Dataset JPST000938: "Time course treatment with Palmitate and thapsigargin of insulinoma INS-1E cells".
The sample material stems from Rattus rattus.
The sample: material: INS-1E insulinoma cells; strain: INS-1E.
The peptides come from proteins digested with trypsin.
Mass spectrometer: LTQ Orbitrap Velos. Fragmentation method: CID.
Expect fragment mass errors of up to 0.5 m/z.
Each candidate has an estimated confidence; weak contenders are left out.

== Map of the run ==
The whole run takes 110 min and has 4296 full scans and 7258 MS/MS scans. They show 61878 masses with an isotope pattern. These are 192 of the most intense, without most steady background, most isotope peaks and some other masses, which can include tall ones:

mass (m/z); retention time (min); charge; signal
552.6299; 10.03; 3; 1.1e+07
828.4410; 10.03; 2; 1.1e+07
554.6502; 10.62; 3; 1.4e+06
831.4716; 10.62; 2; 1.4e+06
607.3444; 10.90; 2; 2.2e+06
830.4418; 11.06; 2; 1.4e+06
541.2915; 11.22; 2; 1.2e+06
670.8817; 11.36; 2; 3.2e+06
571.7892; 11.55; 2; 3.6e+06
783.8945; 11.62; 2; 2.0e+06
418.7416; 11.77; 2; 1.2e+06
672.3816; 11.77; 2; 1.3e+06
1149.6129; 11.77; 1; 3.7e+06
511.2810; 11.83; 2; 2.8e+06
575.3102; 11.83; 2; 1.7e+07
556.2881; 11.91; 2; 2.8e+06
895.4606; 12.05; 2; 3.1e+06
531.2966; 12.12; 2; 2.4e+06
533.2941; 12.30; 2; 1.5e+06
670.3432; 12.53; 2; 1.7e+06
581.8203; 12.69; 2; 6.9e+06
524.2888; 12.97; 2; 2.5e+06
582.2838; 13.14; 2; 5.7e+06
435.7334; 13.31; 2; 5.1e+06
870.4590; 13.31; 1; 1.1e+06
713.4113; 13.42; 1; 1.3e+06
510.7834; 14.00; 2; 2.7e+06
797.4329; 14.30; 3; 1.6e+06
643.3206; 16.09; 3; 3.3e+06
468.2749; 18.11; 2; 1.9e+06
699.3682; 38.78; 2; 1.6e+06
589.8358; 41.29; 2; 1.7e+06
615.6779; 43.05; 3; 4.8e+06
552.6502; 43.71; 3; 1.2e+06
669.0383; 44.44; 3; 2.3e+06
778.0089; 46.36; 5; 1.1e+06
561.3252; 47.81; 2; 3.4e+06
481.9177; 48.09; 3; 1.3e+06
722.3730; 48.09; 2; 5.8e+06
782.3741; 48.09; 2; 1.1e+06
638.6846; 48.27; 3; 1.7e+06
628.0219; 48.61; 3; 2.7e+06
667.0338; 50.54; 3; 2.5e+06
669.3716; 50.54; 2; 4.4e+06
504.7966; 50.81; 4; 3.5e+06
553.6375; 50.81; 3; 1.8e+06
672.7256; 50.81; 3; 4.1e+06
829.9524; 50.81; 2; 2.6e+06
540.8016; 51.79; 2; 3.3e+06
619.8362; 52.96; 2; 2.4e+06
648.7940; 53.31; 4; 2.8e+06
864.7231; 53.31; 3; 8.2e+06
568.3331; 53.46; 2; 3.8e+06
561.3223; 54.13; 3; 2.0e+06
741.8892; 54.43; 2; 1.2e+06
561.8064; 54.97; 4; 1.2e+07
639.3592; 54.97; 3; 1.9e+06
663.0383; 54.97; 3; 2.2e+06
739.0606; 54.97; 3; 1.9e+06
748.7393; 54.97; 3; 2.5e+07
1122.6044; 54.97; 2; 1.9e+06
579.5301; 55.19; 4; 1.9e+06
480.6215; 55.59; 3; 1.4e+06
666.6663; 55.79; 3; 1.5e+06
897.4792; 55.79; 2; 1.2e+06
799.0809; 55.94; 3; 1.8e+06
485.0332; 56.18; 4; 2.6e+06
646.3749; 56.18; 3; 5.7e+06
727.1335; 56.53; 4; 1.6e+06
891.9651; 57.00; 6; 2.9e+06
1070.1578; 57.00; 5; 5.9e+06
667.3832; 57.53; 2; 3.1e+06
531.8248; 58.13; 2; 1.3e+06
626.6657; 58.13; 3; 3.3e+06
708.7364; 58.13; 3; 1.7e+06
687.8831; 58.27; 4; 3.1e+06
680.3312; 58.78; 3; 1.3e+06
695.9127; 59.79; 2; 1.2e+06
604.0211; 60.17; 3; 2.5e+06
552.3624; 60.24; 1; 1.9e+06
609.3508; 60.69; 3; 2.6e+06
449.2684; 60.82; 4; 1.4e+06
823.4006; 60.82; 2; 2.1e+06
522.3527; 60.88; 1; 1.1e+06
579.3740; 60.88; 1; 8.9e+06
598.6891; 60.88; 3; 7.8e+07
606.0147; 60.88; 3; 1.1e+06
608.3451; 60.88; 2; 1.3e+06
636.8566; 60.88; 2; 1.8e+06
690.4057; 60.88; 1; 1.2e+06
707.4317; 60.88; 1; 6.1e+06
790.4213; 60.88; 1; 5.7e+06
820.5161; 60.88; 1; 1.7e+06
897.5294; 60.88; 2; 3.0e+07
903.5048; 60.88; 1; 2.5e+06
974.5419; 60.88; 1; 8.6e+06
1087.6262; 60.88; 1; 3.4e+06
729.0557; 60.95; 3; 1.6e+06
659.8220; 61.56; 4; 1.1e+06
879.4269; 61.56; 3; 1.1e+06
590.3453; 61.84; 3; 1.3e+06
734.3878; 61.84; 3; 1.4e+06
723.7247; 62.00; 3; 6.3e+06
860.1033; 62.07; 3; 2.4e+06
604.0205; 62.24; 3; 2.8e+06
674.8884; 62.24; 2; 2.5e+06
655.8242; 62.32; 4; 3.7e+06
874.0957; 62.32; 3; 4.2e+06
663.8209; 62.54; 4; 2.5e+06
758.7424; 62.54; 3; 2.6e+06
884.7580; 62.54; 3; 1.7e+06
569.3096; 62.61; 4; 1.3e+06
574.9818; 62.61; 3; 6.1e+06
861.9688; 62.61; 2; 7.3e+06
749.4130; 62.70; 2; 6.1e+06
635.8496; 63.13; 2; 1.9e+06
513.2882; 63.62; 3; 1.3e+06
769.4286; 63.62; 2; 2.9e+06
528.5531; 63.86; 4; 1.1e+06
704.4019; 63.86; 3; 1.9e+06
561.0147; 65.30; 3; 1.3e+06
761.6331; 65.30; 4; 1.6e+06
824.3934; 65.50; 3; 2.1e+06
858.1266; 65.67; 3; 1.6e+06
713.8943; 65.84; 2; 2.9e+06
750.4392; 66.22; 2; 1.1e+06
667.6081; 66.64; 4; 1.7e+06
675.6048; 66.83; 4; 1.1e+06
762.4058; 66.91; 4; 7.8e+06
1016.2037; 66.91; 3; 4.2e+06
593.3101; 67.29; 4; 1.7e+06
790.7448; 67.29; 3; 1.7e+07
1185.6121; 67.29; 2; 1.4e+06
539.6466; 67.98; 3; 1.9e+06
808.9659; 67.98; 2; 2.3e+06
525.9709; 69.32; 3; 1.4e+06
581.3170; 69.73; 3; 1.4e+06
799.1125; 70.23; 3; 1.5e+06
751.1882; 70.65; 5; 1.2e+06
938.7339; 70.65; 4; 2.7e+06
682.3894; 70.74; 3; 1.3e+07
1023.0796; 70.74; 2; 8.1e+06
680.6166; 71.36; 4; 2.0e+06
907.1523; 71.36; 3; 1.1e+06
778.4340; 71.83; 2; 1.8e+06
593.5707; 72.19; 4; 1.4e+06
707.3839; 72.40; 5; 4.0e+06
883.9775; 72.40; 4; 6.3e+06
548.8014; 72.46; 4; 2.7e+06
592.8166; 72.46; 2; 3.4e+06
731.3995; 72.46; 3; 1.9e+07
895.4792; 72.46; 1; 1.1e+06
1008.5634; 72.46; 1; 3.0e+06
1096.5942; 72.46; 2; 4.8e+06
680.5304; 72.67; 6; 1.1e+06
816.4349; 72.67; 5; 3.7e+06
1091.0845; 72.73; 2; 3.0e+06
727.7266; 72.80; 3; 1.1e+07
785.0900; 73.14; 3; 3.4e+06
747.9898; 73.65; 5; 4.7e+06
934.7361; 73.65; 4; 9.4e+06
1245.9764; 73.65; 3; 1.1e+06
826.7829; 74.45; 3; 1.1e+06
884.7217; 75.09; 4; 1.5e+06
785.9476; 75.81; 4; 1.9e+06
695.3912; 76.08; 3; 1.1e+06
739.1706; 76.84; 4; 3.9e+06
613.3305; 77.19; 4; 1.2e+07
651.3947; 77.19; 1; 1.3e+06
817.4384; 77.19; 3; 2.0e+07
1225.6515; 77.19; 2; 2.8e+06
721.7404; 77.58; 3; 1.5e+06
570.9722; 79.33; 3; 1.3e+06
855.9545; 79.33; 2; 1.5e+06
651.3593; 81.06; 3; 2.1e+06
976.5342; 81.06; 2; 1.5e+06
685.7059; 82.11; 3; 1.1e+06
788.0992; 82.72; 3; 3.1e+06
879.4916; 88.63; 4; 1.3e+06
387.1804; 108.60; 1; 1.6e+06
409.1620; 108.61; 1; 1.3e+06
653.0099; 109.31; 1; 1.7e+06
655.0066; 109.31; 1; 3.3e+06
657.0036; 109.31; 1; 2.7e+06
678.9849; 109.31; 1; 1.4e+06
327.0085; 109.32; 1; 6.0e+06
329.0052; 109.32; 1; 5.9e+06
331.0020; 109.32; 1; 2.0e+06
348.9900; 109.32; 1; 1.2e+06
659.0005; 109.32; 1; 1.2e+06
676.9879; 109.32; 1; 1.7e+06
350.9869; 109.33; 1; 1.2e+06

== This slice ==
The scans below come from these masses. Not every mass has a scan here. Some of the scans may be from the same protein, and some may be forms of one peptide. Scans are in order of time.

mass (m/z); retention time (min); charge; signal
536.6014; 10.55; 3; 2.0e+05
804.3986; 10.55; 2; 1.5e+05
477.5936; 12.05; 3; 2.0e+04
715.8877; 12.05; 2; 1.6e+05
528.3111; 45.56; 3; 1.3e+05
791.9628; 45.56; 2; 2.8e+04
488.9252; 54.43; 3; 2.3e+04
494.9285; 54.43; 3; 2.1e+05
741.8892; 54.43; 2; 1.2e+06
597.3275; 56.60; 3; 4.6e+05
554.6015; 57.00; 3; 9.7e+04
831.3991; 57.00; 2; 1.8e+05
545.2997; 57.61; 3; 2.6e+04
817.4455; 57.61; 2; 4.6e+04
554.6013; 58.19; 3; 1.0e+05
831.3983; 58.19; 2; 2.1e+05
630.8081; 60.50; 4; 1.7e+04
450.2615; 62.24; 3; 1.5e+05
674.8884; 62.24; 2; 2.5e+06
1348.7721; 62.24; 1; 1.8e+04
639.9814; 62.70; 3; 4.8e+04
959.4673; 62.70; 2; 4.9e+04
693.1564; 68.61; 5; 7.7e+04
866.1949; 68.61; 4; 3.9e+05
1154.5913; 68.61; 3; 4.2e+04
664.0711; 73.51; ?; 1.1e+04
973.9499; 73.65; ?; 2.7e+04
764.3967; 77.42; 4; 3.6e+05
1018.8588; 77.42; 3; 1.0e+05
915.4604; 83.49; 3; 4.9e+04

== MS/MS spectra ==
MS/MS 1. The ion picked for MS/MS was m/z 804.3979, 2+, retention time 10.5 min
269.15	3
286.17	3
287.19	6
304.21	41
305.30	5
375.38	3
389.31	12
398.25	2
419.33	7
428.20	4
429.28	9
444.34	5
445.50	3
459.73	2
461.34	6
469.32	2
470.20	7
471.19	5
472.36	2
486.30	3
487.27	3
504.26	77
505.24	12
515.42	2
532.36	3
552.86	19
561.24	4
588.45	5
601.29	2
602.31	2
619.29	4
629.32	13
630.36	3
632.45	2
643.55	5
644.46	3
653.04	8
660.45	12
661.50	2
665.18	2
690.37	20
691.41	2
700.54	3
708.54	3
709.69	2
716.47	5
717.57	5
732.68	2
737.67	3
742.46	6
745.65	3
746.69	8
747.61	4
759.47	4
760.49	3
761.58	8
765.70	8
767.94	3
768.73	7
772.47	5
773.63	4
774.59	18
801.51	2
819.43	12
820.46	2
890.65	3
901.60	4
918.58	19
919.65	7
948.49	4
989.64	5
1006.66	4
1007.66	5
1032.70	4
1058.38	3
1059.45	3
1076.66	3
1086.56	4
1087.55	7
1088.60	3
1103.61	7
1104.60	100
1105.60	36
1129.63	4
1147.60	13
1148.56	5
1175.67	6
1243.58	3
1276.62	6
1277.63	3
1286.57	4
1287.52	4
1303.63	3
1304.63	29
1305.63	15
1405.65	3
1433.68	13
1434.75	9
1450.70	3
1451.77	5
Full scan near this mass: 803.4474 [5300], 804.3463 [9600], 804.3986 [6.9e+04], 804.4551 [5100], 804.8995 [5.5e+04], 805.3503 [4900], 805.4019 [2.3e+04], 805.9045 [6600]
Possible peptides:
* (itraq8)-RAQEEADAEER (prob. 0.99)
Source protein: Neurosecretory protein VGF (Vgf, P20156, Rattus norvegicus)
Fragment matches:
| m/z | ion |
|---|---|
| 286.17 | y2-H2O |
| 287.19 | y2-NH3 |
| 304.21 | y2 |
| 461.34 | b1 |
| 486.30 | y4-H2O |
| 487.27 | y4-NH3 |
| 504.26 | y4 |
| 505.24 | y4 iso1 |
| 515.42 | b2-NH3 |
| 532.36 | b2 |
| 552.86 | b7^2 |
| 601.29 | y5-H2O |
| 602.31 | y5-NH3 |
| 619.29 | y5 |
| 632.45 | a3 |
| 660.45 | b3 |
| 661.50 | b3 iso1 |
| 690.37 | y6 |
| 691.41 | y6 iso1 |
| 761.58 | a4 |
| 772.47 | b4-NH3 |
| 819.43 | y7 |
| 820.46 | y7 iso1 |
| 901.60 | b5-NH3 |
| 918.58 | b5 |
| 919.65 | b5 iso1 |
| 948.49 | y8 |
| 989.64 | b6 |
| 1086.56 | b7-H2O |
| 1087.55 | b7-NH3 |
| 1088.60 | b7-NH3 iso1 |
| 1104.60 | b7 |
| 1105.60 | b7 iso1 |
| 1147.60 | y10 |
| 1148.56 | y10 iso1 |
| 1175.67 | b8 |
| 1304.63 | b9 |
| 1305.63 | b9 iso1 |
| 1433.68 | b10 |
| 1434.75 | b10 iso1 |

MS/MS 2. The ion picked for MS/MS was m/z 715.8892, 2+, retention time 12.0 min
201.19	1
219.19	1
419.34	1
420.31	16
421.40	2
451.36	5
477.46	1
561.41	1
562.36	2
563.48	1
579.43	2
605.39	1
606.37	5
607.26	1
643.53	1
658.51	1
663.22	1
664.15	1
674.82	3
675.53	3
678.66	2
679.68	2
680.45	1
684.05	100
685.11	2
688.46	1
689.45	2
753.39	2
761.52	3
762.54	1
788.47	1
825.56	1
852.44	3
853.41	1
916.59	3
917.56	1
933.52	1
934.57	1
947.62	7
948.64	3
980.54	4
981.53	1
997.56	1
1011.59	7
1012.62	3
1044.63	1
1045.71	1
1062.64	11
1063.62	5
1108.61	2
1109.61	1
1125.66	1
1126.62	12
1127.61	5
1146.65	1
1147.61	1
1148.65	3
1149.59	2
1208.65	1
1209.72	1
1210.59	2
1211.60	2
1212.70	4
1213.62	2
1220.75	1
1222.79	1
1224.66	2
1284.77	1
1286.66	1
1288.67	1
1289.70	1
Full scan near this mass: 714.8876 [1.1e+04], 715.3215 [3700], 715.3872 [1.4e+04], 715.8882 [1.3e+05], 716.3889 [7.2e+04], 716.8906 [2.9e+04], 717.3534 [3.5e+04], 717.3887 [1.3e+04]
Possible peptides:
* (itraq8)-DGEM(ox)VQK(itraq8) (prob. 0.90)
Source protein: ATP-binding cassette subfamily C member 4 (Abcc4, F1M3J4, Rattus norvegicus)
Fragment matches:
| m/z | ion |
|---|---|
| 420.31 | b1 |
| 421.40 | b1 iso1 |
| 451.36 | y1 |
| 562.36 | y2-NH3 |
| 563.48 | y2-NH3 iso1 |
| 606.37 | b3 |
| 607.26 | b3 iso1 |
| 678.66 | y3 |
| 852.44 | b5 |
| 853.41 | b5 iso1 |
| 980.54 | b6 |
| 981.53 | b6 iso1 |
| 1011.59 | y6 |
| 1012.62 | y6 iso1 |

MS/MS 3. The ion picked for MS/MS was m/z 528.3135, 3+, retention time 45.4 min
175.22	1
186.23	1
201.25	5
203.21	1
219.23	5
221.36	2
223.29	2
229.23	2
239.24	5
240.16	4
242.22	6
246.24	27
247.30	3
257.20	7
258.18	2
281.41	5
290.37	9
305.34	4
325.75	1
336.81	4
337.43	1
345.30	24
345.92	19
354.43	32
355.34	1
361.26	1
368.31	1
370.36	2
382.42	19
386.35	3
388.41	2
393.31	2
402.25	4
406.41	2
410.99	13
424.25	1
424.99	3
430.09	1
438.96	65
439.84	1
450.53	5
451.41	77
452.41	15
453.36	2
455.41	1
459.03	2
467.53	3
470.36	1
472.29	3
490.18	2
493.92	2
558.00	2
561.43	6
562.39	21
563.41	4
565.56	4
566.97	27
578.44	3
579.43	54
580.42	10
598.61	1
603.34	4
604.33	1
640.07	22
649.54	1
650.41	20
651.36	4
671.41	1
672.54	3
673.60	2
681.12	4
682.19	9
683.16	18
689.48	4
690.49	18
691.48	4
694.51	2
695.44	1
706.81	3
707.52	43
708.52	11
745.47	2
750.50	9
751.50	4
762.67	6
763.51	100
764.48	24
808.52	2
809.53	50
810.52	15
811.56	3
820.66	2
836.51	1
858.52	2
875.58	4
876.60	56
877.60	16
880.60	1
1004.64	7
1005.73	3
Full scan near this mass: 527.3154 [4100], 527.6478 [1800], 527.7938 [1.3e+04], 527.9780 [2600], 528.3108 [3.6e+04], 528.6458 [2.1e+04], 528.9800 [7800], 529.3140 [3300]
Possible peptides:
* (itraq8)-TDELIQQK(itraq8) (prob. 0.99)
Source protein: ATP-binding cassette subfamily C member 4 (Abcc4, F1M3J4, Rattus norvegicus)
Fragment matches:
| m/z | ion |
|---|---|
| 290.37 | y2^2 |
| 354.43 | y3^2 |
| 382.42 | b4^2 |
| 410.99 | y4^2 |
| 438.96 | b5^2 |
| 451.41 | y1 |
| 452.41 | y1 iso1 |
| 467.53 | y5^2 |
| 561.43 | y2-H2O |
| 562.39 | y2-NH3 |
| 563.41 | y2-NH3 iso1 |
| 566.97 | b7^2 |
| 579.43 | y2 |
| 580.42 | y2 iso1 |
| 650.41 | b3 |
| 651.36 | b3 iso1 |
| 689.48 | y3-H2O |
| 690.49 | y3-NH3 |
| 691.48 | y3-NH3 iso1 |
| 707.52 | y3 |
| 708.52 | y3 iso1 |
| 763.51 | b4 |
| 764.48 | b4 iso1 |
| 876.60 | b5 |
| 877.60 | b5 iso1 |
| 1004.64 | b6 |
| 1005.73 | b6 iso1 |

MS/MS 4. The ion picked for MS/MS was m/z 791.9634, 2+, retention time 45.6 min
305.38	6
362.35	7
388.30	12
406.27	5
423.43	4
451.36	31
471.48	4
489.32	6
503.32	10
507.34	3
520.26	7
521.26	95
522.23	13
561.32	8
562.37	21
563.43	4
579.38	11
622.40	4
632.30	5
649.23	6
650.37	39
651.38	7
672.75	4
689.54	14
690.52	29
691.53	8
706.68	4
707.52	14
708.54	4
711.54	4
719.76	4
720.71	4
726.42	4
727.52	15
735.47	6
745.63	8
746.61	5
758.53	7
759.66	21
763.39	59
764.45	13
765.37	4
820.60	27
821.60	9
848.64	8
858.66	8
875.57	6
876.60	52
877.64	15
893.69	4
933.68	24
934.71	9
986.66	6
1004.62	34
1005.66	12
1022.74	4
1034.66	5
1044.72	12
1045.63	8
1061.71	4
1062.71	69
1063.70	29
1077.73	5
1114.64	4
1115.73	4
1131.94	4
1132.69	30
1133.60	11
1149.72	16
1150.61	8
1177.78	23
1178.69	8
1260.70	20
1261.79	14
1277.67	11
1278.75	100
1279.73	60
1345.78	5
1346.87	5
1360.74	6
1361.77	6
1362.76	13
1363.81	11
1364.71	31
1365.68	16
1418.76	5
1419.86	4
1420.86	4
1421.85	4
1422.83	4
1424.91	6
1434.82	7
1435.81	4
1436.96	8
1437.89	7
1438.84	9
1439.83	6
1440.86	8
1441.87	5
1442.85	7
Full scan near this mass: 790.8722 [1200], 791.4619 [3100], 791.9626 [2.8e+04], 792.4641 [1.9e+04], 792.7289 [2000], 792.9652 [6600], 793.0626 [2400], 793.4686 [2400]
The same neutral mass as scan 3, at another charge and at about the same time. Recurring here: scan 3's b3, b4, b5, b6, y1, y2 and y3.
Possible peptides:
* (itraq8)-TDELIQQK(itraq8) (prob. 0.99)
Source protein: ATP-binding cassette subfamily C member 4 (Abcc4, F1M3J4, Rattus norvegicus)
Fragment matches:
| m/z | ion |
|---|---|
| 406.27 | b1 |
| 451.36 | y1 |
| 503.32 | b2-H2O |
| 521.26 | b2 |
| 522.23 | b2 iso1 |
| 562.37 | y2-NH3 |
| 563.43 | y2-NH3 iso1 |
| 579.38 | y2 |
| 622.40 | a3 |
| 632.30 | b3-H2O |
| 650.37 | b3 |
| 651.38 | b3 iso1 |
| 689.54 | y3-H2O |
| 690.52 | y3-NH3 |
| 691.53 | y3-NH3 iso1 |
| 707.52 | y3 |
| 708.54 | y3 iso1 |
| 735.47 | a4 |
| 763.39 | b4 |
| 764.45 | b4 iso1 |
| 820.60 | y4 |
| 821.60 | y4 iso1 |
| 876.60 | b5 |
| 877.64 | b5 iso1 |
| 933.68 | y5 |
| 934.71 | y5 iso1 |
| 986.66 | b6-H2O |
| 1004.62 | b6 |
| 1005.66 | b6 iso1 |
| 1044.72 | y6-H2O |
| 1045.63 | y6-H2O iso1 |
| 1062.71 | y6 |
| 1063.70 | y6 iso1 |
| 1114.64 | b7-H2O |
| 1132.69 | b7 |
| 1133.60 | b7 iso1 |
| 1177.78 | y7 |
| 1178.69 | y7 iso1 |

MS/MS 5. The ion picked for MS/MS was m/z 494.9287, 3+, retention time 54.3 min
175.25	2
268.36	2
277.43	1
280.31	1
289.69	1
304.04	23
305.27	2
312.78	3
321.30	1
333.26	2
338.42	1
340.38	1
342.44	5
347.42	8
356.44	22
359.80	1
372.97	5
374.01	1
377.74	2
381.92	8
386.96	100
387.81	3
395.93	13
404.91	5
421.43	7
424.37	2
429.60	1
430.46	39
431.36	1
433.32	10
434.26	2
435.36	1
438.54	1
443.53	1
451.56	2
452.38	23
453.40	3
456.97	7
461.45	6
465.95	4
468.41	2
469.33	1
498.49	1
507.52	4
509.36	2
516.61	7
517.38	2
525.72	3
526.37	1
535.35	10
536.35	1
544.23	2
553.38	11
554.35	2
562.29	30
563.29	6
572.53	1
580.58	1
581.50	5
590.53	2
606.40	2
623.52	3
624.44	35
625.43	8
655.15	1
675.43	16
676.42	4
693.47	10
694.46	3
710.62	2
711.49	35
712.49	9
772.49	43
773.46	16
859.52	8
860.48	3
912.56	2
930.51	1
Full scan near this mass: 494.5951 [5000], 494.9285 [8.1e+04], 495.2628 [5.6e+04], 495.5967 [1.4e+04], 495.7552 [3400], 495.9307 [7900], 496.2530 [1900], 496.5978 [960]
Possible peptides:
* (itraq8)-FTASPLEEER (prob. 0.99)
Source protein: Biliverdin reductase A (Blvra, P46844, Rattus norvegicus)
Fragment matches:
| m/z | ion |
|---|---|
| 356.44 | b4^2 |
| 386.96 | y6^2 |
| 395.93 | b5-H2O^2 |
| 404.91 | b5^2 |
| 430.46 | y7^2 |
| 433.32 | y3 |
| 434.26 | y3 iso1 |
| 452.38 | b1 |
| 453.40 | b1 iso1 |
| 461.45 | b6^2 |
| 465.95 | y8^2 |
| 535.35 | b2-H2O |
| 536.35 | b2-H2O iso1 |
| 544.23 | y4-H2O |
| 553.38 | b2 |
| 554.35 | b2 iso1 |
| 562.29 | y4 |
| 563.29 | y4 iso1 |
| 581.50 | b8-H2O^2 |
| 590.53 | b8^2 |
| 606.40 | b3-H2O |
| 624.44 | b3 |
| 625.43 | b3 iso1 |
| 675.43 | y5 |
| 676.42 | y5 iso1 |
| 693.47 | b4-H2O |
| 694.46 | b4-H2O iso1 |
| 711.49 | b4 |
| 712.49 | b4 iso1 |
| 772.49 | y6 |
| 773.46 | y6 iso1 |
| 859.52 | y7 |
| 860.48 | y7 iso1 |
| 912.56 | y8-H2O |

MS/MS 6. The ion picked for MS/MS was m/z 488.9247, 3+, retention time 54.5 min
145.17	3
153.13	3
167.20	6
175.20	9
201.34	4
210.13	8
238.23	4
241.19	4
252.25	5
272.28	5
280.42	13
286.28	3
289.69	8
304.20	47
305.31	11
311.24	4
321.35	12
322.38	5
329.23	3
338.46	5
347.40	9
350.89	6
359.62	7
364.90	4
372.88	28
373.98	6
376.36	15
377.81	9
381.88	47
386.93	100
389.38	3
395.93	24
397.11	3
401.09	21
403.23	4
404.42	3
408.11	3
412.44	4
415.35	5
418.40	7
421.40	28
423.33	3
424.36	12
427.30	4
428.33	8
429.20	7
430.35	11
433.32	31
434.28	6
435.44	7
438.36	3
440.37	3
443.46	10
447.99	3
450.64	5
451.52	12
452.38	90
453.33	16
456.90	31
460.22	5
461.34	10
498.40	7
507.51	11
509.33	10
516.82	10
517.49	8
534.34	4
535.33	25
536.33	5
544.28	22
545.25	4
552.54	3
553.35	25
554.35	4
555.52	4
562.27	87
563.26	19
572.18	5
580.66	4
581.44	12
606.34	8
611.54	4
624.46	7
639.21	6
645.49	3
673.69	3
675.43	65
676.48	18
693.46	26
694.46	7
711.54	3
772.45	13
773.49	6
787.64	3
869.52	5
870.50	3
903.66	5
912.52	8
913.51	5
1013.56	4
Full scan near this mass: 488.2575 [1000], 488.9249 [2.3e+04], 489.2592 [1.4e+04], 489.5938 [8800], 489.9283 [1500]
Compared with scan 5, the neutral mass is about 18.01 Da lighter. Recurring here: that scan's b2, b3, y3, y4, y5, y6 and y6^2. Moved by the same mass, divided by the ion's charge: scan 5's b4 to 693.46, b4^2 to 347.40, b5^2 to 395.93, b8^2 to 581.44, y7^2 to 421.40.
Possible peptides:
* (itraq8)-FTAS(-h2o)PLEEER (prob. 0.75)
* (itraq8)-FT(-h2o)ASPLEEER (prob. 0.15)
Localization is not certain.
Source protein: Biliverdin reductase A (Blvra, P46844, Rattus norvegicus)
Fragment matches for the first candidate:
| m/z | ion |
|---|---|
| 175.20 | y1 |
| 304.20 | y2 |
| 347.40 | b4^2 |
| 377.81 | y6-H2O^2 |
| 386.93 | y6^2 |
| 395.93 | b5^2 |
| 421.40 | y7^2 |
| 424.36 | a1 |
| 433.32 | y3 |
| 434.28 | y3 iso1 |
| 443.46 | b6-H2O^2 |
| 452.38 | b1 or b6^2 |
| 456.90 | y8^2 |
| 507.51 | y9^2 |
| 516.82 | b7^2 |
| 535.33 | b2-H2O |
| 536.33 | b2-H2O iso1 |
| 544.28 | y4-H2O |
| 553.35 | b2 |
| 554.35 | b2 iso1 |
| 562.27 | y4 |
| 563.26 | y4 iso1 |
| 581.44 | b8^2 |
| 624.46 | b3 |
| 675.43 | y5 |
| 676.48 | y5 iso1 |
| 693.46 | b4 |
| 694.46 | b4 iso1 |
| 772.45 | y6 |
| 773.49 | y6 iso1 |
| 903.66 | b6 |
| 912.52 | y8 |
| 913.51 | y8 iso1 |
| 1013.56 | y9 |

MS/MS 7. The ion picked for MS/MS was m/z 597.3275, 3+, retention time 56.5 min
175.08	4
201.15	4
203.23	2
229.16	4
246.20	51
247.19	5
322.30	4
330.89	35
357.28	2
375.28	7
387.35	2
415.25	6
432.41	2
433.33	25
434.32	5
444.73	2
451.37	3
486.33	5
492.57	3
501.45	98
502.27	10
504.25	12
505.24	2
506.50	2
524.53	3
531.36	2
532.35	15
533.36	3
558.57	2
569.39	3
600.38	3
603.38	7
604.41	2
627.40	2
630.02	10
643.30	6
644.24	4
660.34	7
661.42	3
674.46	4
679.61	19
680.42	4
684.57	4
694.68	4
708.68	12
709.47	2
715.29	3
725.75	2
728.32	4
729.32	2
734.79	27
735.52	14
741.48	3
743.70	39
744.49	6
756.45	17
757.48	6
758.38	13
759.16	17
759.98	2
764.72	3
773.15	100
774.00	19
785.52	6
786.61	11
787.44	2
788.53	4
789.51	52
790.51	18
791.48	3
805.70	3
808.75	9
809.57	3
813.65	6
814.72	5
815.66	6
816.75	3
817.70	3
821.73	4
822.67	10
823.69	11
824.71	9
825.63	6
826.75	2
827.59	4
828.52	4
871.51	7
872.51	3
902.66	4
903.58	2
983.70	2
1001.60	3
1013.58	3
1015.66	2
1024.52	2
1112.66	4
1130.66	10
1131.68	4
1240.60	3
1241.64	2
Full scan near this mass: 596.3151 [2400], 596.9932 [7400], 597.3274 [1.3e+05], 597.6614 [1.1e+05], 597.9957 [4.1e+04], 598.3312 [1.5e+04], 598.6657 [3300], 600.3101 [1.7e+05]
Possible peptides:
* (itraq8)-QVAADLLDREEAR (prob. 0.99)
Source protein: Protein FRA10AC1 homolog (Fra10ac1, Q5FVF1, Rattus norvegicus)
Fragment matches:
| m/z | ion |
|---|---|
| 175.08 | y1 |
| 229.16 | y2-NH3 |
| 246.20 | y2 |
| 330.89 | y5^2 |
| 375.28 | y3 |
| 433.33 | b1 |
| 434.32 | b1 iso1 |
| 501.45 | y8^2 |
| 504.25 | y4 |
| 505.24 | y4 iso1 |
| 532.35 | b2 |
| 533.36 | b2 iso1 |
| 603.38 | b3 |
| 604.41 | b3 iso1 |
| 630.02 | y11^2 |
| 643.30 | y5-NH3 |
| 660.34 | y5 |
| 661.42 | y5 iso1 |
| 674.46 | b4 |
| 679.61 | y12^2 |
| 708.68 | b10^2 |
| 758.38 | y6-NH3 |
| 773.15 | b11^2 |
| 789.51 | b5 |
| 790.51 | b5 iso1 |
| 808.75 | b12^2 |
| 902.66 | b6 |
| 903.58 | b6 iso1 |
| 1001.60 | y8 |
| 1015.66 | b7 |
| 1112.66 | b8-H2O |
| 1130.66 | b8 |
| 1131.68 | b8 iso1 |

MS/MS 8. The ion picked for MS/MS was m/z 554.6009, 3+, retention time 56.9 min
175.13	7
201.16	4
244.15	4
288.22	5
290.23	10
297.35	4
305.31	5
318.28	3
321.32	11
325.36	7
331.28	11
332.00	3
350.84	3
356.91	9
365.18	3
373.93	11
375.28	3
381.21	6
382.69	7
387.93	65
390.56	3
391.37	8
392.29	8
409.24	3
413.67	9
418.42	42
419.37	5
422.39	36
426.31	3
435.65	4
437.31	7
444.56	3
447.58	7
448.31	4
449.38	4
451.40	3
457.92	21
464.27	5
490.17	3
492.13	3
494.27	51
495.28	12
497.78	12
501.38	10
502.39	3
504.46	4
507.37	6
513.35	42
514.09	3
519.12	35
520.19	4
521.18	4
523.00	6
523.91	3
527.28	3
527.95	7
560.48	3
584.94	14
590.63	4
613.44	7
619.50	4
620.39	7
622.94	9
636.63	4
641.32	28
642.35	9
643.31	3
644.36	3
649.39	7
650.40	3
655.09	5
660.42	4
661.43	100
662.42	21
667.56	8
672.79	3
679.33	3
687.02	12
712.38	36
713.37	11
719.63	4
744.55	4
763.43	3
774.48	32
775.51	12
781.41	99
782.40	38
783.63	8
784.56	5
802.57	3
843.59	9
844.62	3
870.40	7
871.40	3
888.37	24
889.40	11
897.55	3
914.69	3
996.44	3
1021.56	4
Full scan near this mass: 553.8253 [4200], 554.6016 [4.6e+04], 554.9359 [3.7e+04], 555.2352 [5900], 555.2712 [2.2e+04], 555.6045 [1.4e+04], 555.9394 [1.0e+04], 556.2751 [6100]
Possible peptides:
* (itraq8)-IENLC(cam)AM(diox)GFDR (prob. 0.85)
Source protein: Ubiquitin-conjugating enzyme E2 K (Ube2k, A0A8I6A356, Rattus norvegicus)
Fragment matches:
| m/z | ion |
|---|---|
| 175.13 | y1 |
| 290.23 | y2 |
| 331.28 | b3^2 |
| 387.93 | b4^2 |
| 418.42 | b1 |
| 419.37 | b1 iso1 |
| 437.31 | y3 |
| 494.27 | y4 |
| 495.28 | y4 iso1 |
| 501.38 | y8^2 |
| 584.94 | b7^2 |
| 622.94 | y10^2 |
| 661.43 | b3 |
| 662.42 | b3 iso1 |
| 687.02 | b9^2 |
| 774.48 | b4 |
| 775.51 | b4 iso1 |
| 888.37 | y7 |
| 889.40 | y7 iso1 |

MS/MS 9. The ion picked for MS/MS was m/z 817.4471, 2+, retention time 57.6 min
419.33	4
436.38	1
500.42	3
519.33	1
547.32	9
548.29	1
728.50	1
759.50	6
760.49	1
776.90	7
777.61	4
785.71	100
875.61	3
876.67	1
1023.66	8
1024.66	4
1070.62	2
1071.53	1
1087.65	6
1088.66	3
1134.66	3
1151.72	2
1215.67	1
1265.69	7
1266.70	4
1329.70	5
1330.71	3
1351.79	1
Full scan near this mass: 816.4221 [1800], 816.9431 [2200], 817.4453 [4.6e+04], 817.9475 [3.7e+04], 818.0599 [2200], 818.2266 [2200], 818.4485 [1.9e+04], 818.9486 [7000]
Possible peptides:
* (itraq8)-NQPDM(ox)VELLVR (prob. 0.99)
Source protein: RCG45481, isoform CRA_a (Asb6, A6JU06, Rattus norvegicus)
Fragment matches:
| m/z | ion |
|---|---|
| 419.33 | b1 |
| 500.42 | y4 |
| 547.32 | b2 |
| 548.29 | b2 iso1 |
| 759.50 | b4 |
| 760.49 | b4 iso1 |
| 875.61 | y7 |
| 876.67 | y7 iso1 |
| 1070.62 | y9-NH3 |
| 1071.53 | y9-NH3 iso1 |
| 1087.65 | y9 |
| 1088.66 | y9 iso1 |
| 1134.66 | b7 |

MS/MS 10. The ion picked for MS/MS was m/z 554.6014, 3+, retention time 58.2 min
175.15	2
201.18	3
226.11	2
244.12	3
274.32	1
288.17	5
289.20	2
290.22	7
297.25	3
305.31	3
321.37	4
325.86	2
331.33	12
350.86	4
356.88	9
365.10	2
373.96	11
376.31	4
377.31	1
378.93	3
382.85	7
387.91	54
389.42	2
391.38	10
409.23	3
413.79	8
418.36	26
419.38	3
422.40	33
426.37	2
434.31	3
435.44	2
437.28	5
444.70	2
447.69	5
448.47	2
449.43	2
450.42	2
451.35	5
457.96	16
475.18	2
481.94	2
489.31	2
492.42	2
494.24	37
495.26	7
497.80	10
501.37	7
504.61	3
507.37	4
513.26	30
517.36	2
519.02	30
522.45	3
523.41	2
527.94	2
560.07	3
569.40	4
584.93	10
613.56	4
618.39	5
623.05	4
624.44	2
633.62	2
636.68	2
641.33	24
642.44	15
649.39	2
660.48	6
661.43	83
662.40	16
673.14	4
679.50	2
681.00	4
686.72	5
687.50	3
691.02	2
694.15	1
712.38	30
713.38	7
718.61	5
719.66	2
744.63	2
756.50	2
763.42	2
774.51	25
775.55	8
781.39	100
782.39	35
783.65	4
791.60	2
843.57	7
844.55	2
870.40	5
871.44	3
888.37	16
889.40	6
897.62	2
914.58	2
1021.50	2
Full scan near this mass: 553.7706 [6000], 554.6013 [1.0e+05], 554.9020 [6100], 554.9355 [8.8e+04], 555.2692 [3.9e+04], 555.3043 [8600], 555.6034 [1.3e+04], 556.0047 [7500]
Same precursor as scan 8. Recurring here: scan 8's b4^2, b7^2, y1, y2, y3, y4, y7 and y8^2.
Possible peptides:
* (itraq8)-IENLC(cam)AM(diox)GFDR (prob. 0.85)
Source protein: Ubiquitin-conjugating enzyme E2 K (Ube2k, A0A8I6A356, Rattus norvegicus)
Fragment matches:
| m/z | ion |
|---|---|
| 175.15 | y1 |
| 290.22 | y2 |
| 331.33 | b3^2 |
| 387.91 | b4^2 |
| 418.36 | b1 |
| 419.38 | b1 iso1 |
| 437.28 | y3 |
| 494.24 | y4 |
| 495.26 | y4 iso1 |
| 501.37 | y8^2 |
| 584.93 | b7^2 |
| 661.43 | b3 |
| 662.40 | b3 iso1 |
| 756.50 | b4-H2O |
| 774.51 | b4 |
| 775.55 | b4 iso1 |
| 870.40 | y7-H2O |
| 871.44 | y7-H2O iso1 |
| 888.37 | y7 |
| 889.40 | y7 iso1 |

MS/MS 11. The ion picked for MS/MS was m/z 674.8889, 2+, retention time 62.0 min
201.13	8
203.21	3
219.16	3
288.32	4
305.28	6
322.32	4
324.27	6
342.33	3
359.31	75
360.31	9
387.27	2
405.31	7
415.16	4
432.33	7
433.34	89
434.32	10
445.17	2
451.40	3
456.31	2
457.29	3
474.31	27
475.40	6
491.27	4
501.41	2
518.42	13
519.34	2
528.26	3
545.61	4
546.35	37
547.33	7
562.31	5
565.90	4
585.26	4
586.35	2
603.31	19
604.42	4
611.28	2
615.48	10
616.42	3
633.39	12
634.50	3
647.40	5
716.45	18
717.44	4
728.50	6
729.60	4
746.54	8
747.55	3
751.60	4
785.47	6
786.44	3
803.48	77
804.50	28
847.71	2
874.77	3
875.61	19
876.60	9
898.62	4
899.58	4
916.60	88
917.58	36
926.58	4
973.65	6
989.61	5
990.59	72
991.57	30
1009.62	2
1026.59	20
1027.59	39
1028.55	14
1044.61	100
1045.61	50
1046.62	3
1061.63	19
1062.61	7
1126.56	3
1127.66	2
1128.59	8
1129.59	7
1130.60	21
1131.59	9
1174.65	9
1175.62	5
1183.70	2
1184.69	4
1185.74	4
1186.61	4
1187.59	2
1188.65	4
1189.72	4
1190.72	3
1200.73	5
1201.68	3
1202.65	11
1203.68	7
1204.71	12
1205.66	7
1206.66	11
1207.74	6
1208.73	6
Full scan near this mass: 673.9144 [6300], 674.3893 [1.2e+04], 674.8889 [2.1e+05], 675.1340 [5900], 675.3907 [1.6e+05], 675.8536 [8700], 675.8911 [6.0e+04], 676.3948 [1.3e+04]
Possible peptides:
* (itraq8)-QISLEDALR (prob. 0.99)
Source protein: Biliverdin reductase A (Blvra, P46844, Rattus norvegicus)
Fragment matches:
| m/z | ion |
|---|---|
| 288.32 | y2 |
| 342.33 | y3-NH3 |
| 359.31 | y3 |
| 360.31 | y3 iso1 |
| 405.31 | a1 |
| 433.34 | b1 |
| 434.32 | b1 iso1 |
| 456.31 | y4-H2O |
| 457.29 | y4-NH3 |
| 474.31 | y4 |
| 475.40 | y4 iso1 |
| 518.42 | a2 |
| 546.35 | b2 |
| 547.33 | b2 iso1 |
| 585.26 | y5-H2O |
| 603.31 | y5 |
| 604.42 | y5 iso1 |
| 615.48 | b3-H2O |
| 633.39 | b3 |
| 634.50 | b3 iso1 |
| 716.45 | y6 |
| 717.44 | y6 iso1 |
| 728.50 | b4-H2O |
| 746.54 | b4 |
| 747.55 | b4 iso1 |
| 785.47 | y7-H2O |
| 803.48 | y7 |
| 804.50 | y7 iso1 |
| 875.61 | b5 |
| 876.60 | b5 iso1 |
| 898.62 | y8-H2O |
| 916.60 | y8 |
| 917.58 | y8 iso1 |
| 973.65 | b6-NH3 |
| 990.59 | b6 |
| 991.57 | b6 iso1 |
| 1044.61 | b7-NH3 |
| 1045.61 | b7-NH3 iso1 |
| 1061.63 | b7 |
| 1062.61 | b7 iso1 |
| 1174.65 | b8 |
| 1175.62 | b8 iso1 |

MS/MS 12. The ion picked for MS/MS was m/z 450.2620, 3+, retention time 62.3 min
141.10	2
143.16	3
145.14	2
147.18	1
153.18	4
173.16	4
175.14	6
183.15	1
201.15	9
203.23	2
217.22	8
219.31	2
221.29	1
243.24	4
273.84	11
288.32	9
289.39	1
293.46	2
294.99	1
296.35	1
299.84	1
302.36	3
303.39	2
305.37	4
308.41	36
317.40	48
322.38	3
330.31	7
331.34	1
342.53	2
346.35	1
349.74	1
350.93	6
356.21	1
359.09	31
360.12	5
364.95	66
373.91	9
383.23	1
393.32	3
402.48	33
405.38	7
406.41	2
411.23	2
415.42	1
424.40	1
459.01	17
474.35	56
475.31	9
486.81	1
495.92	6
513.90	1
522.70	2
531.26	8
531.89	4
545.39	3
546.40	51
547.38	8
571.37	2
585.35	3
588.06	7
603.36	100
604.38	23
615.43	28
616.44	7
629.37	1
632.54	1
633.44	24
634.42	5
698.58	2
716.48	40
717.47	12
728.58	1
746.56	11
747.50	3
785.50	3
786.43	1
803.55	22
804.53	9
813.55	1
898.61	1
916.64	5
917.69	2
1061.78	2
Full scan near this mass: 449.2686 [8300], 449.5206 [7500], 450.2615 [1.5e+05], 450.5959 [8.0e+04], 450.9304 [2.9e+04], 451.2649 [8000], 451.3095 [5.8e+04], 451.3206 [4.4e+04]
The same neutral mass as scan 11, at another charge and at about the same time. Recurring here: that scan's b3, b4, y2, y4, y5, y6, y7 and y8.
Possible peptides:
* (itraq8)-QISLEDALR (prob. 0.99)
Source protein: Biliverdin reductase A (Blvra, P46844, Rattus norvegicus)
Fragment matches:
| m/z | ion |
|---|---|
| 175.14 | y1 |
| 273.84 | b2^2 |
| 288.32 | y2 |
| 302.36 | y5^2 |
| 317.40 | b3^2 |
| 359.09 | y6^2 |
| 364.95 | b4-H2O^2 |
| 373.91 | b4^2 |
| 393.32 | y7-H2O^2 |
| 402.48 | y7^2 |
| 405.38 | a1 |
| 459.01 | y8^2 |
| 474.35 | y4 |
| 475.31 | y4 iso1 |
| 495.92 | b6^2 |
| 546.40 | b2 |
| 547.38 | b2 iso1 |
| 585.35 | y5-H2O |
| 588.06 | b8^2 |
| 603.36 | y5 |
| 604.38 | y5 iso1 |
| 615.43 | b3-H2O |
| 633.44 | b3 |
| 634.42 | b3 iso1 |
| 716.48 | y6 |
| 717.47 | y6 iso1 |
| 746.56 | b4 |
| 747.50 | b4 iso1 |
| 785.50 | y7-H2O |
| 786.43 | y7-H2O iso1 |
| 803.55 | y7 |
| 804.53 | y7 iso1 |
| 916.64 | y8 |
| 917.69 | y8 iso1 |

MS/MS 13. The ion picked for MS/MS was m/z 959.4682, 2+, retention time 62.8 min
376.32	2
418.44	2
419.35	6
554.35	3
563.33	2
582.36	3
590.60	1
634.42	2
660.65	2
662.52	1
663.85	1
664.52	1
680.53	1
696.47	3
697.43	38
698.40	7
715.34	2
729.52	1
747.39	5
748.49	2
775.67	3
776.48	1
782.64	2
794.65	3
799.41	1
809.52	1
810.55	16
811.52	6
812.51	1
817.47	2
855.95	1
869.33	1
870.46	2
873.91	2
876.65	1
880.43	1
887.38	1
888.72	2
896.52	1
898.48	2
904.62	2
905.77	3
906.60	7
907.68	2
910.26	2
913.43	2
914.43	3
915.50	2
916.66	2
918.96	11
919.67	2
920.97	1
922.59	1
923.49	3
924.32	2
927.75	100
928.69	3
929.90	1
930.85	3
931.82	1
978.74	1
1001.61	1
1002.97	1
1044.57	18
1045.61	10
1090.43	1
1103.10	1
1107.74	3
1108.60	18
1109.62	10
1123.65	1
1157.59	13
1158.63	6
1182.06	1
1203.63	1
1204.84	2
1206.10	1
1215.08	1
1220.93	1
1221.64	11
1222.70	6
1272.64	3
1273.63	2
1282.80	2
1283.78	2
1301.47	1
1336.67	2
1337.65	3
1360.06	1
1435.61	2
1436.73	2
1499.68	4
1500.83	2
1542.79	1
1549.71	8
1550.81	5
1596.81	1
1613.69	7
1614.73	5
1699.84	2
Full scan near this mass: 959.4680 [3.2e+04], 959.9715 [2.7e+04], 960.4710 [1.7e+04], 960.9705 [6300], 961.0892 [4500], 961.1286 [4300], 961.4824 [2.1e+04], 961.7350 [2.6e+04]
Possible peptides:
* (itraq8)-NYDIPAEM(ox)TGLW(diox)R (prob. 0.85)
Source protein: Chloride intracellular channel protein 5 (Clic5, Q9EPT8, Rattus norvegicus)
Fragment matches:
| m/z | ion |
|---|---|
| 376.32 | y2-NH3 |
| 419.35 | b1 |
| 554.35 | a2 |
| 582.36 | b2 |
| 697.43 | b3 |
| 698.40 | b3 iso1 |
| 782.64 | a4 |
| 810.55 | b4 |
| 923.49 | y7-NH3 |
| 924.32 | y7-NH3 iso1 |
| 1107.74 | b7 |
| 1108.60 | y9 |
| 1109.62 | y9 iso1 |
| 1221.64 | y10 |
| 1222.70 | y10 iso1 |
| 1336.67 | y11 |
| 1337.65 | b9-H2O |
| 1499.68 | y12 |
| 1500.83 | y12 iso1 |

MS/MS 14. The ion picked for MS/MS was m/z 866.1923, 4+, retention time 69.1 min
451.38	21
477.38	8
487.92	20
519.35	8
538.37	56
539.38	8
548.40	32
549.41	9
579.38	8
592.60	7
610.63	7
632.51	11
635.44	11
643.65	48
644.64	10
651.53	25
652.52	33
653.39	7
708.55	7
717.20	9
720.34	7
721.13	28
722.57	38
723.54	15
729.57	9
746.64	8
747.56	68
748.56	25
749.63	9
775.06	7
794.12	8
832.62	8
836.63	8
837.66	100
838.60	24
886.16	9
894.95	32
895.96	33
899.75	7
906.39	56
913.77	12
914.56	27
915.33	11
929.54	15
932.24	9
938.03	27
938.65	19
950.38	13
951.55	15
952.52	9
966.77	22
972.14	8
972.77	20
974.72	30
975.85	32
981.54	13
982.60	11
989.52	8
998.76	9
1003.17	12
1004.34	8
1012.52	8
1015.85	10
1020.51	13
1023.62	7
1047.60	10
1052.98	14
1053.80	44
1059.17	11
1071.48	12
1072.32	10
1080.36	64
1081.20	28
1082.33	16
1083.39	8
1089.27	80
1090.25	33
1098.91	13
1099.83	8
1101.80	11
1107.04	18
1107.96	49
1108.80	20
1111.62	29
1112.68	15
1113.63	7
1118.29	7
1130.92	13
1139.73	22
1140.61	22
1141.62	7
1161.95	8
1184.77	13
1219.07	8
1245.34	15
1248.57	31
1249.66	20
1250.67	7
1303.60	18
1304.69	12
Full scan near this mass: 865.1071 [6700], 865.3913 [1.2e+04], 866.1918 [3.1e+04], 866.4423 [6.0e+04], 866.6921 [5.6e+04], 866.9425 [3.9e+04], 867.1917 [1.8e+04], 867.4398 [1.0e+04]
Possible peptides:
* (itraq8)-TLLDFGC(cam)HPSLQDSEGDTPLHDAISK(itraq8) (prob. 0.99)
Source protein: E3 ubiquitin-protein ligase MIB1 (Mib1, D3ZUV2, Rattus norvegicus)
Fragment matches:
| m/z | ion |
|---|---|
| 451.38 | y1 |
| 519.35 | b2 |
| 538.37 | y2 |
| 539.38 | y2 iso1 |
| 632.51 | b3 |
| 643.65 | y9^2 |
| 651.53 | y3 |
| 717.20 | b10^2 |
| 722.57 | y4 |
| 723.54 | y4 iso1 |
| 729.57 | b4-H2O or y11^2 |
| 747.56 | b4 |
| 748.56 | b4 iso1 |
| 837.66 | y5 or y13^2 |
| 886.16 | b13-H2O^2 or y14-H2O^2 |
| 894.95 | y14^2 or b13^2 |
| 938.65 | b14^2 |
| 951.55 | b6 |
| 952.52 | b6 iso1 |
| 974.72 | y6 |
| 975.85 | b24^3 |
| 1003.17 | b15^2 |
| 1015.85 | y16^2 |
| 1059.17 | y17^2 |
| 1089.27 | b17^2 |
| 1107.96 | y18^2 |
| 1111.62 | b7 |
| 1112.68 | b7 iso1 |
| 1139.73 | b18^2 |
| 1184.77 | y8 |
| 1248.57 | b8 |
| 1249.66 | b8 iso1 |

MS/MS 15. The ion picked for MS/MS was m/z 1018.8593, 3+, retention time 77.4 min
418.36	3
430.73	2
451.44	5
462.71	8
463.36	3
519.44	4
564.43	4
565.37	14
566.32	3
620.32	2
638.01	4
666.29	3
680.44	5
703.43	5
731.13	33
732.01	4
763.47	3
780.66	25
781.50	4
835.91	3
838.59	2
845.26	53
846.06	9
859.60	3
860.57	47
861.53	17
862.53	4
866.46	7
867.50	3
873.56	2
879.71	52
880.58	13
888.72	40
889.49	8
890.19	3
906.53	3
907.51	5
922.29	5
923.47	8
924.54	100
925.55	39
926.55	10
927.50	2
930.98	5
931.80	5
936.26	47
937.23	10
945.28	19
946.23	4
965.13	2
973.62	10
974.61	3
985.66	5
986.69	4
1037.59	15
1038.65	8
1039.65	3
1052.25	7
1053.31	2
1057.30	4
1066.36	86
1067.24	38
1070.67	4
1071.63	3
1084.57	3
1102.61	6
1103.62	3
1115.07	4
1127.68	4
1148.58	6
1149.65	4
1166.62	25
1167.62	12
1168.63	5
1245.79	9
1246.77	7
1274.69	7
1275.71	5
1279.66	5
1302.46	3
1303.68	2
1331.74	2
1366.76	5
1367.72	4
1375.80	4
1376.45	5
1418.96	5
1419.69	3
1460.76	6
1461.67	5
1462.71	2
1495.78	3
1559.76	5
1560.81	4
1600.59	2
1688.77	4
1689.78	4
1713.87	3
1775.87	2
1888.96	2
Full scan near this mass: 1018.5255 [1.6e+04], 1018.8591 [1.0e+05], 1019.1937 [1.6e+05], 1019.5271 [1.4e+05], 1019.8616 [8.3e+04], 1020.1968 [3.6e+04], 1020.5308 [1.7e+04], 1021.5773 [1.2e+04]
Possible peptides:
* (itraq8)-IREYFGGFGEVESIELPM(ox)DNK(itraq8) (prob. 0.99)
Source protein: Heterogeneous nuclear ribonucleoprotein D0 (Hnrnpd, Q9JJ54, Rattus norvegicus)
Fragment matches:
| m/z | ion |
|---|---|
| 418.36 | b1 |
| 451.44 | y1 |
| 565.37 | y2 |
| 566.32 | y2 iso1 |
| 680.44 | y3 |
| 703.43 | b3 |
| 731.13 | b10^2 |
| 780.66 | b11^2 |
| 845.26 | b12^2 |
| 866.46 | b4 |
| 867.50 | b4 iso1 |
| 879.71 | b13-H2O^2 or y20^3 |
| 888.72 | b13^2 |
| 906.53 | y5-H2O |
| 907.51 | y5-NH3 |
| 924.54 | y5 |
| 925.55 | y5 iso1 |
| 936.26 | b14-H2O^2 |
| 945.28 | b14^2 |
| 1037.59 | y6 |
| 1038.65 | y6 iso1 |
| 1066.36 | b16^2 |
| 1070.67 | b6 |
| 1071.63 | b6 iso1 |
| 1127.68 | b7 |
| 1148.58 | y7-H2O |
| 1166.62 | y7 |
| 1167.62 | y7 iso1 |
| 1245.79 | b19^2 |
| 1274.69 | b8 |
| 1275.71 | b8 iso1 |
| 1279.66 | y8 |
| 1331.74 | b9 |
| 1366.76 | y9 |
| 1367.72 | y9 iso1 |
| 1460.76 | b10 |
| 1461.67 | b10 iso1 |
| 1495.78 | y10 |
| 1559.76 | b11 |
| 1560.81 | b11 iso1 |
| 1688.77 | b12 |
| 1689.78 | b12 iso1 |
| 1775.87 | b13 |
| 1888.96 | b14 |

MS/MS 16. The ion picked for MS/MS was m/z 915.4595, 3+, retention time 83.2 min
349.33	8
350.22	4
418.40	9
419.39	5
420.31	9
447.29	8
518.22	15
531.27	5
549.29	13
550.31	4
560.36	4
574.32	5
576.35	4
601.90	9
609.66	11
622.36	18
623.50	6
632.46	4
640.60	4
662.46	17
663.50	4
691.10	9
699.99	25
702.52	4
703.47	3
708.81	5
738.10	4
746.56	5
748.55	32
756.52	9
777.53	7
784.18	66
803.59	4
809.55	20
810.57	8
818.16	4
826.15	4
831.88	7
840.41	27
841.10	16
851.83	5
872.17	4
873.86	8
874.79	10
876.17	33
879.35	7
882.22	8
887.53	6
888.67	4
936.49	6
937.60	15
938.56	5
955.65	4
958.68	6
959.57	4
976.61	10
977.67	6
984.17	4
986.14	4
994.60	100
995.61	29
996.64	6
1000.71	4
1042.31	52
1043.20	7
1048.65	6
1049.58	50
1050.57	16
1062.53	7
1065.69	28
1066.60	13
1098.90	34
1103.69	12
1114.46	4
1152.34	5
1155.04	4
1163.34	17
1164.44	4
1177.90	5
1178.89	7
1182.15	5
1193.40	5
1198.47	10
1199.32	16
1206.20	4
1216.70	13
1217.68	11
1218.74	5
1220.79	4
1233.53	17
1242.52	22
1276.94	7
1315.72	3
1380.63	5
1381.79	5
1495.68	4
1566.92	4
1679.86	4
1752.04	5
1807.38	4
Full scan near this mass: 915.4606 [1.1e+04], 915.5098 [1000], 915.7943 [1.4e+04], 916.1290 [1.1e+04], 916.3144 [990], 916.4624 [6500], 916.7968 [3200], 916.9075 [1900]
Possible peptides:
* (itraq8)-LGM(ox)PGC(cam)LPAYDALAGQFIEASSR (prob. 0.75)
* (itraq8)-LGMP(ox)GC(cam)LPAYDALAGQFIEASSR (prob. 0.20)
Localization is not certain.
Source protein: Endoplasmic reticulum resident protein 29 (Erp29, P52555, Rattus norvegicus)
Fragment matches for the first candidate:
| m/z | ion |
|---|---|
| 349.33 | y3 |
| 418.40 | b1 |
| 420.31 | y4 |
| 531.27 | y5-H2O |
| 549.29 | y5 |
| 550.31 | y5 iso1 |
| 609.66 | b9^2 |
| 622.36 | b3 |
| 623.50 | b3 iso1 |
| 662.46 | y6 |
| 663.50 | y6 iso1 |
| 691.10 | b10^2 |
| 748.55 | b11^2 |
| 784.18 | b12^2 |
| 809.55 | y7 |
| 810.57 | y7 iso1 |
| 840.41 | b13^2 |
| 876.17 | b14^2 |
| 936.49 | b6 |
| 937.60 | y8 |
| 938.56 | y8 iso1 |
| 994.60 | y9 |
| 995.61 | y9 iso1 |
| 1042.31 | b17^2 |
| 1048.65 | y10-NH3 |
| 1049.58 | b7 |
| 1050.57 | b7 iso1 |
| 1065.69 | y10 |
| 1066.60 | y10 iso1 |
| 1098.90 | b18^2 |
| 1163.34 | b19^2 |
| 1242.52 | b21^2 |
| 1566.92 | b12 |
| 1679.86 | b13 |

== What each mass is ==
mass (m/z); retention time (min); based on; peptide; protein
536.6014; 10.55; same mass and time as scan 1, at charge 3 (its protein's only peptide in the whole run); (itraq8)-RAQEEADAEER; Vgf (rests on one peptide)
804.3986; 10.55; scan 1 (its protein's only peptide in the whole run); (itraq8)-RAQEEADAEER; Vgf (rests on one peptide)
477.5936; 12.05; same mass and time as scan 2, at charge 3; (itraq8)-DGEM(ox)VQK(itraq8); Abcc4
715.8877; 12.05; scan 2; (itraq8)-DGEM(ox)VQK(itraq8); Abcc4
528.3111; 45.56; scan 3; (itraq8)-TDELIQQK(itraq8); Abcc4
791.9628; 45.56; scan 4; (itraq8)-TDELIQQK(itraq8); Abcc4
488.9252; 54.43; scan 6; (itraq8)-FTAS(-h2o)PLEEER (site uncertain); Blvra
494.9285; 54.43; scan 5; (itraq8)-FTASPLEEER; Blvra
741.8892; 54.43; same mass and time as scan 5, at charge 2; (itraq8)-FTASPLEEER; Blvra
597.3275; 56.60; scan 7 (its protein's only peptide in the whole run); (itraq8)-QVAADLLDREEAR; Fra10ac1 (rests on one peptide)
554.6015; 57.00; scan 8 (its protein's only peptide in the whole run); (itraq8)-IENLC(cam)AM(diox)GFDR; Ube2k (rests on one peptide)
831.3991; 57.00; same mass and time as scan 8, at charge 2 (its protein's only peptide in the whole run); (itraq8)-IENLC(cam)AM(diox)GFDR; Ube2k (rests on one peptide)
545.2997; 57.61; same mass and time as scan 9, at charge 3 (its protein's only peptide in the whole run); (itraq8)-NQPDM(ox)VELLVR; Asb6 (rests on one peptide)
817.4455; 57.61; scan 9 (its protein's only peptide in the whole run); (itraq8)-NQPDM(ox)VELLVR; Asb6 (rests on one peptide)
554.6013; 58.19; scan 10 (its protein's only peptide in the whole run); (itraq8)-IENLC(cam)AM(diox)GFDR; Ube2k (rests on one peptide)
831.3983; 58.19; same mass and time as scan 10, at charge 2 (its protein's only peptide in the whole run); (itraq8)-IENLC(cam)AM(diox)GFDR; Ube2k (rests on one peptide)
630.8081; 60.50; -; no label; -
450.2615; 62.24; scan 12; (itraq8)-QISLEDALR; Blvra
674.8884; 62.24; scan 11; (itraq8)-QISLEDALR; Blvra
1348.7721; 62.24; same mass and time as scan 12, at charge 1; (itraq8)-QISLEDALR; Blvra
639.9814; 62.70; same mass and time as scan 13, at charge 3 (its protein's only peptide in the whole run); (itraq8)-NYDIPAEM(ox)TGLW(diox)R; Clic5 (rests on one peptide)
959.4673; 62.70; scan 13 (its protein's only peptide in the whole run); (itraq8)-NYDIPAEM(ox)TGLW(diox)R; Clic5 (rests on one peptide)
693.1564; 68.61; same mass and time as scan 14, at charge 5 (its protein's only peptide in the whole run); (itraq8)-TLLDFGC(cam)HPSLQDSEGDTPLHDAISK(itraq8); Mib1 (rests on one peptide)
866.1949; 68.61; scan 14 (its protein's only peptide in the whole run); (itraq8)-TLLDFGC(cam)HPSLQDSEGDTPLHDAISK(itraq8); Mib1 (rests on one peptide)
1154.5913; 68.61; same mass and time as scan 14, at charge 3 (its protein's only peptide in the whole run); (itraq8)-TLLDFGC(cam)HPSLQDSEGDTPLHDAISK(itraq8); Mib1 (rests on one peptide)
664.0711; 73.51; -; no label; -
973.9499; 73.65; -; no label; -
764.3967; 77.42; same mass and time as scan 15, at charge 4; (itraq8)-IREYFGGFGEVESIELPM(ox)DNK(itraq8); Hnrnpd
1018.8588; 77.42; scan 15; (itraq8)-IREYFGGFGEVESIELPM(ox)DNK(itraq8); Hnrnpd
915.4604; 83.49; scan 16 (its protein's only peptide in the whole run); (itraq8)-LGM(ox)PGC(cam)LPAYDALAGQFIEASSR (site uncertain); Erp29 (rests on one peptide)

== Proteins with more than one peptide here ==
- Scans 2, 3 and 4: 2 peptides of ATP-binding cassette subfamily C member 4 (Abcc4, F1M3J4, Rattus norvegicus). These scans cover residues 608-614 and 1211-1218 of its 1325 residues.
- Scans 5, 6, 11 and 12: 2 peptides of Biliverdin reductase A (Blvra, P46844, Rattus norvegicus). These scans cover residues 55-63 and 151-160 of its 295 residues.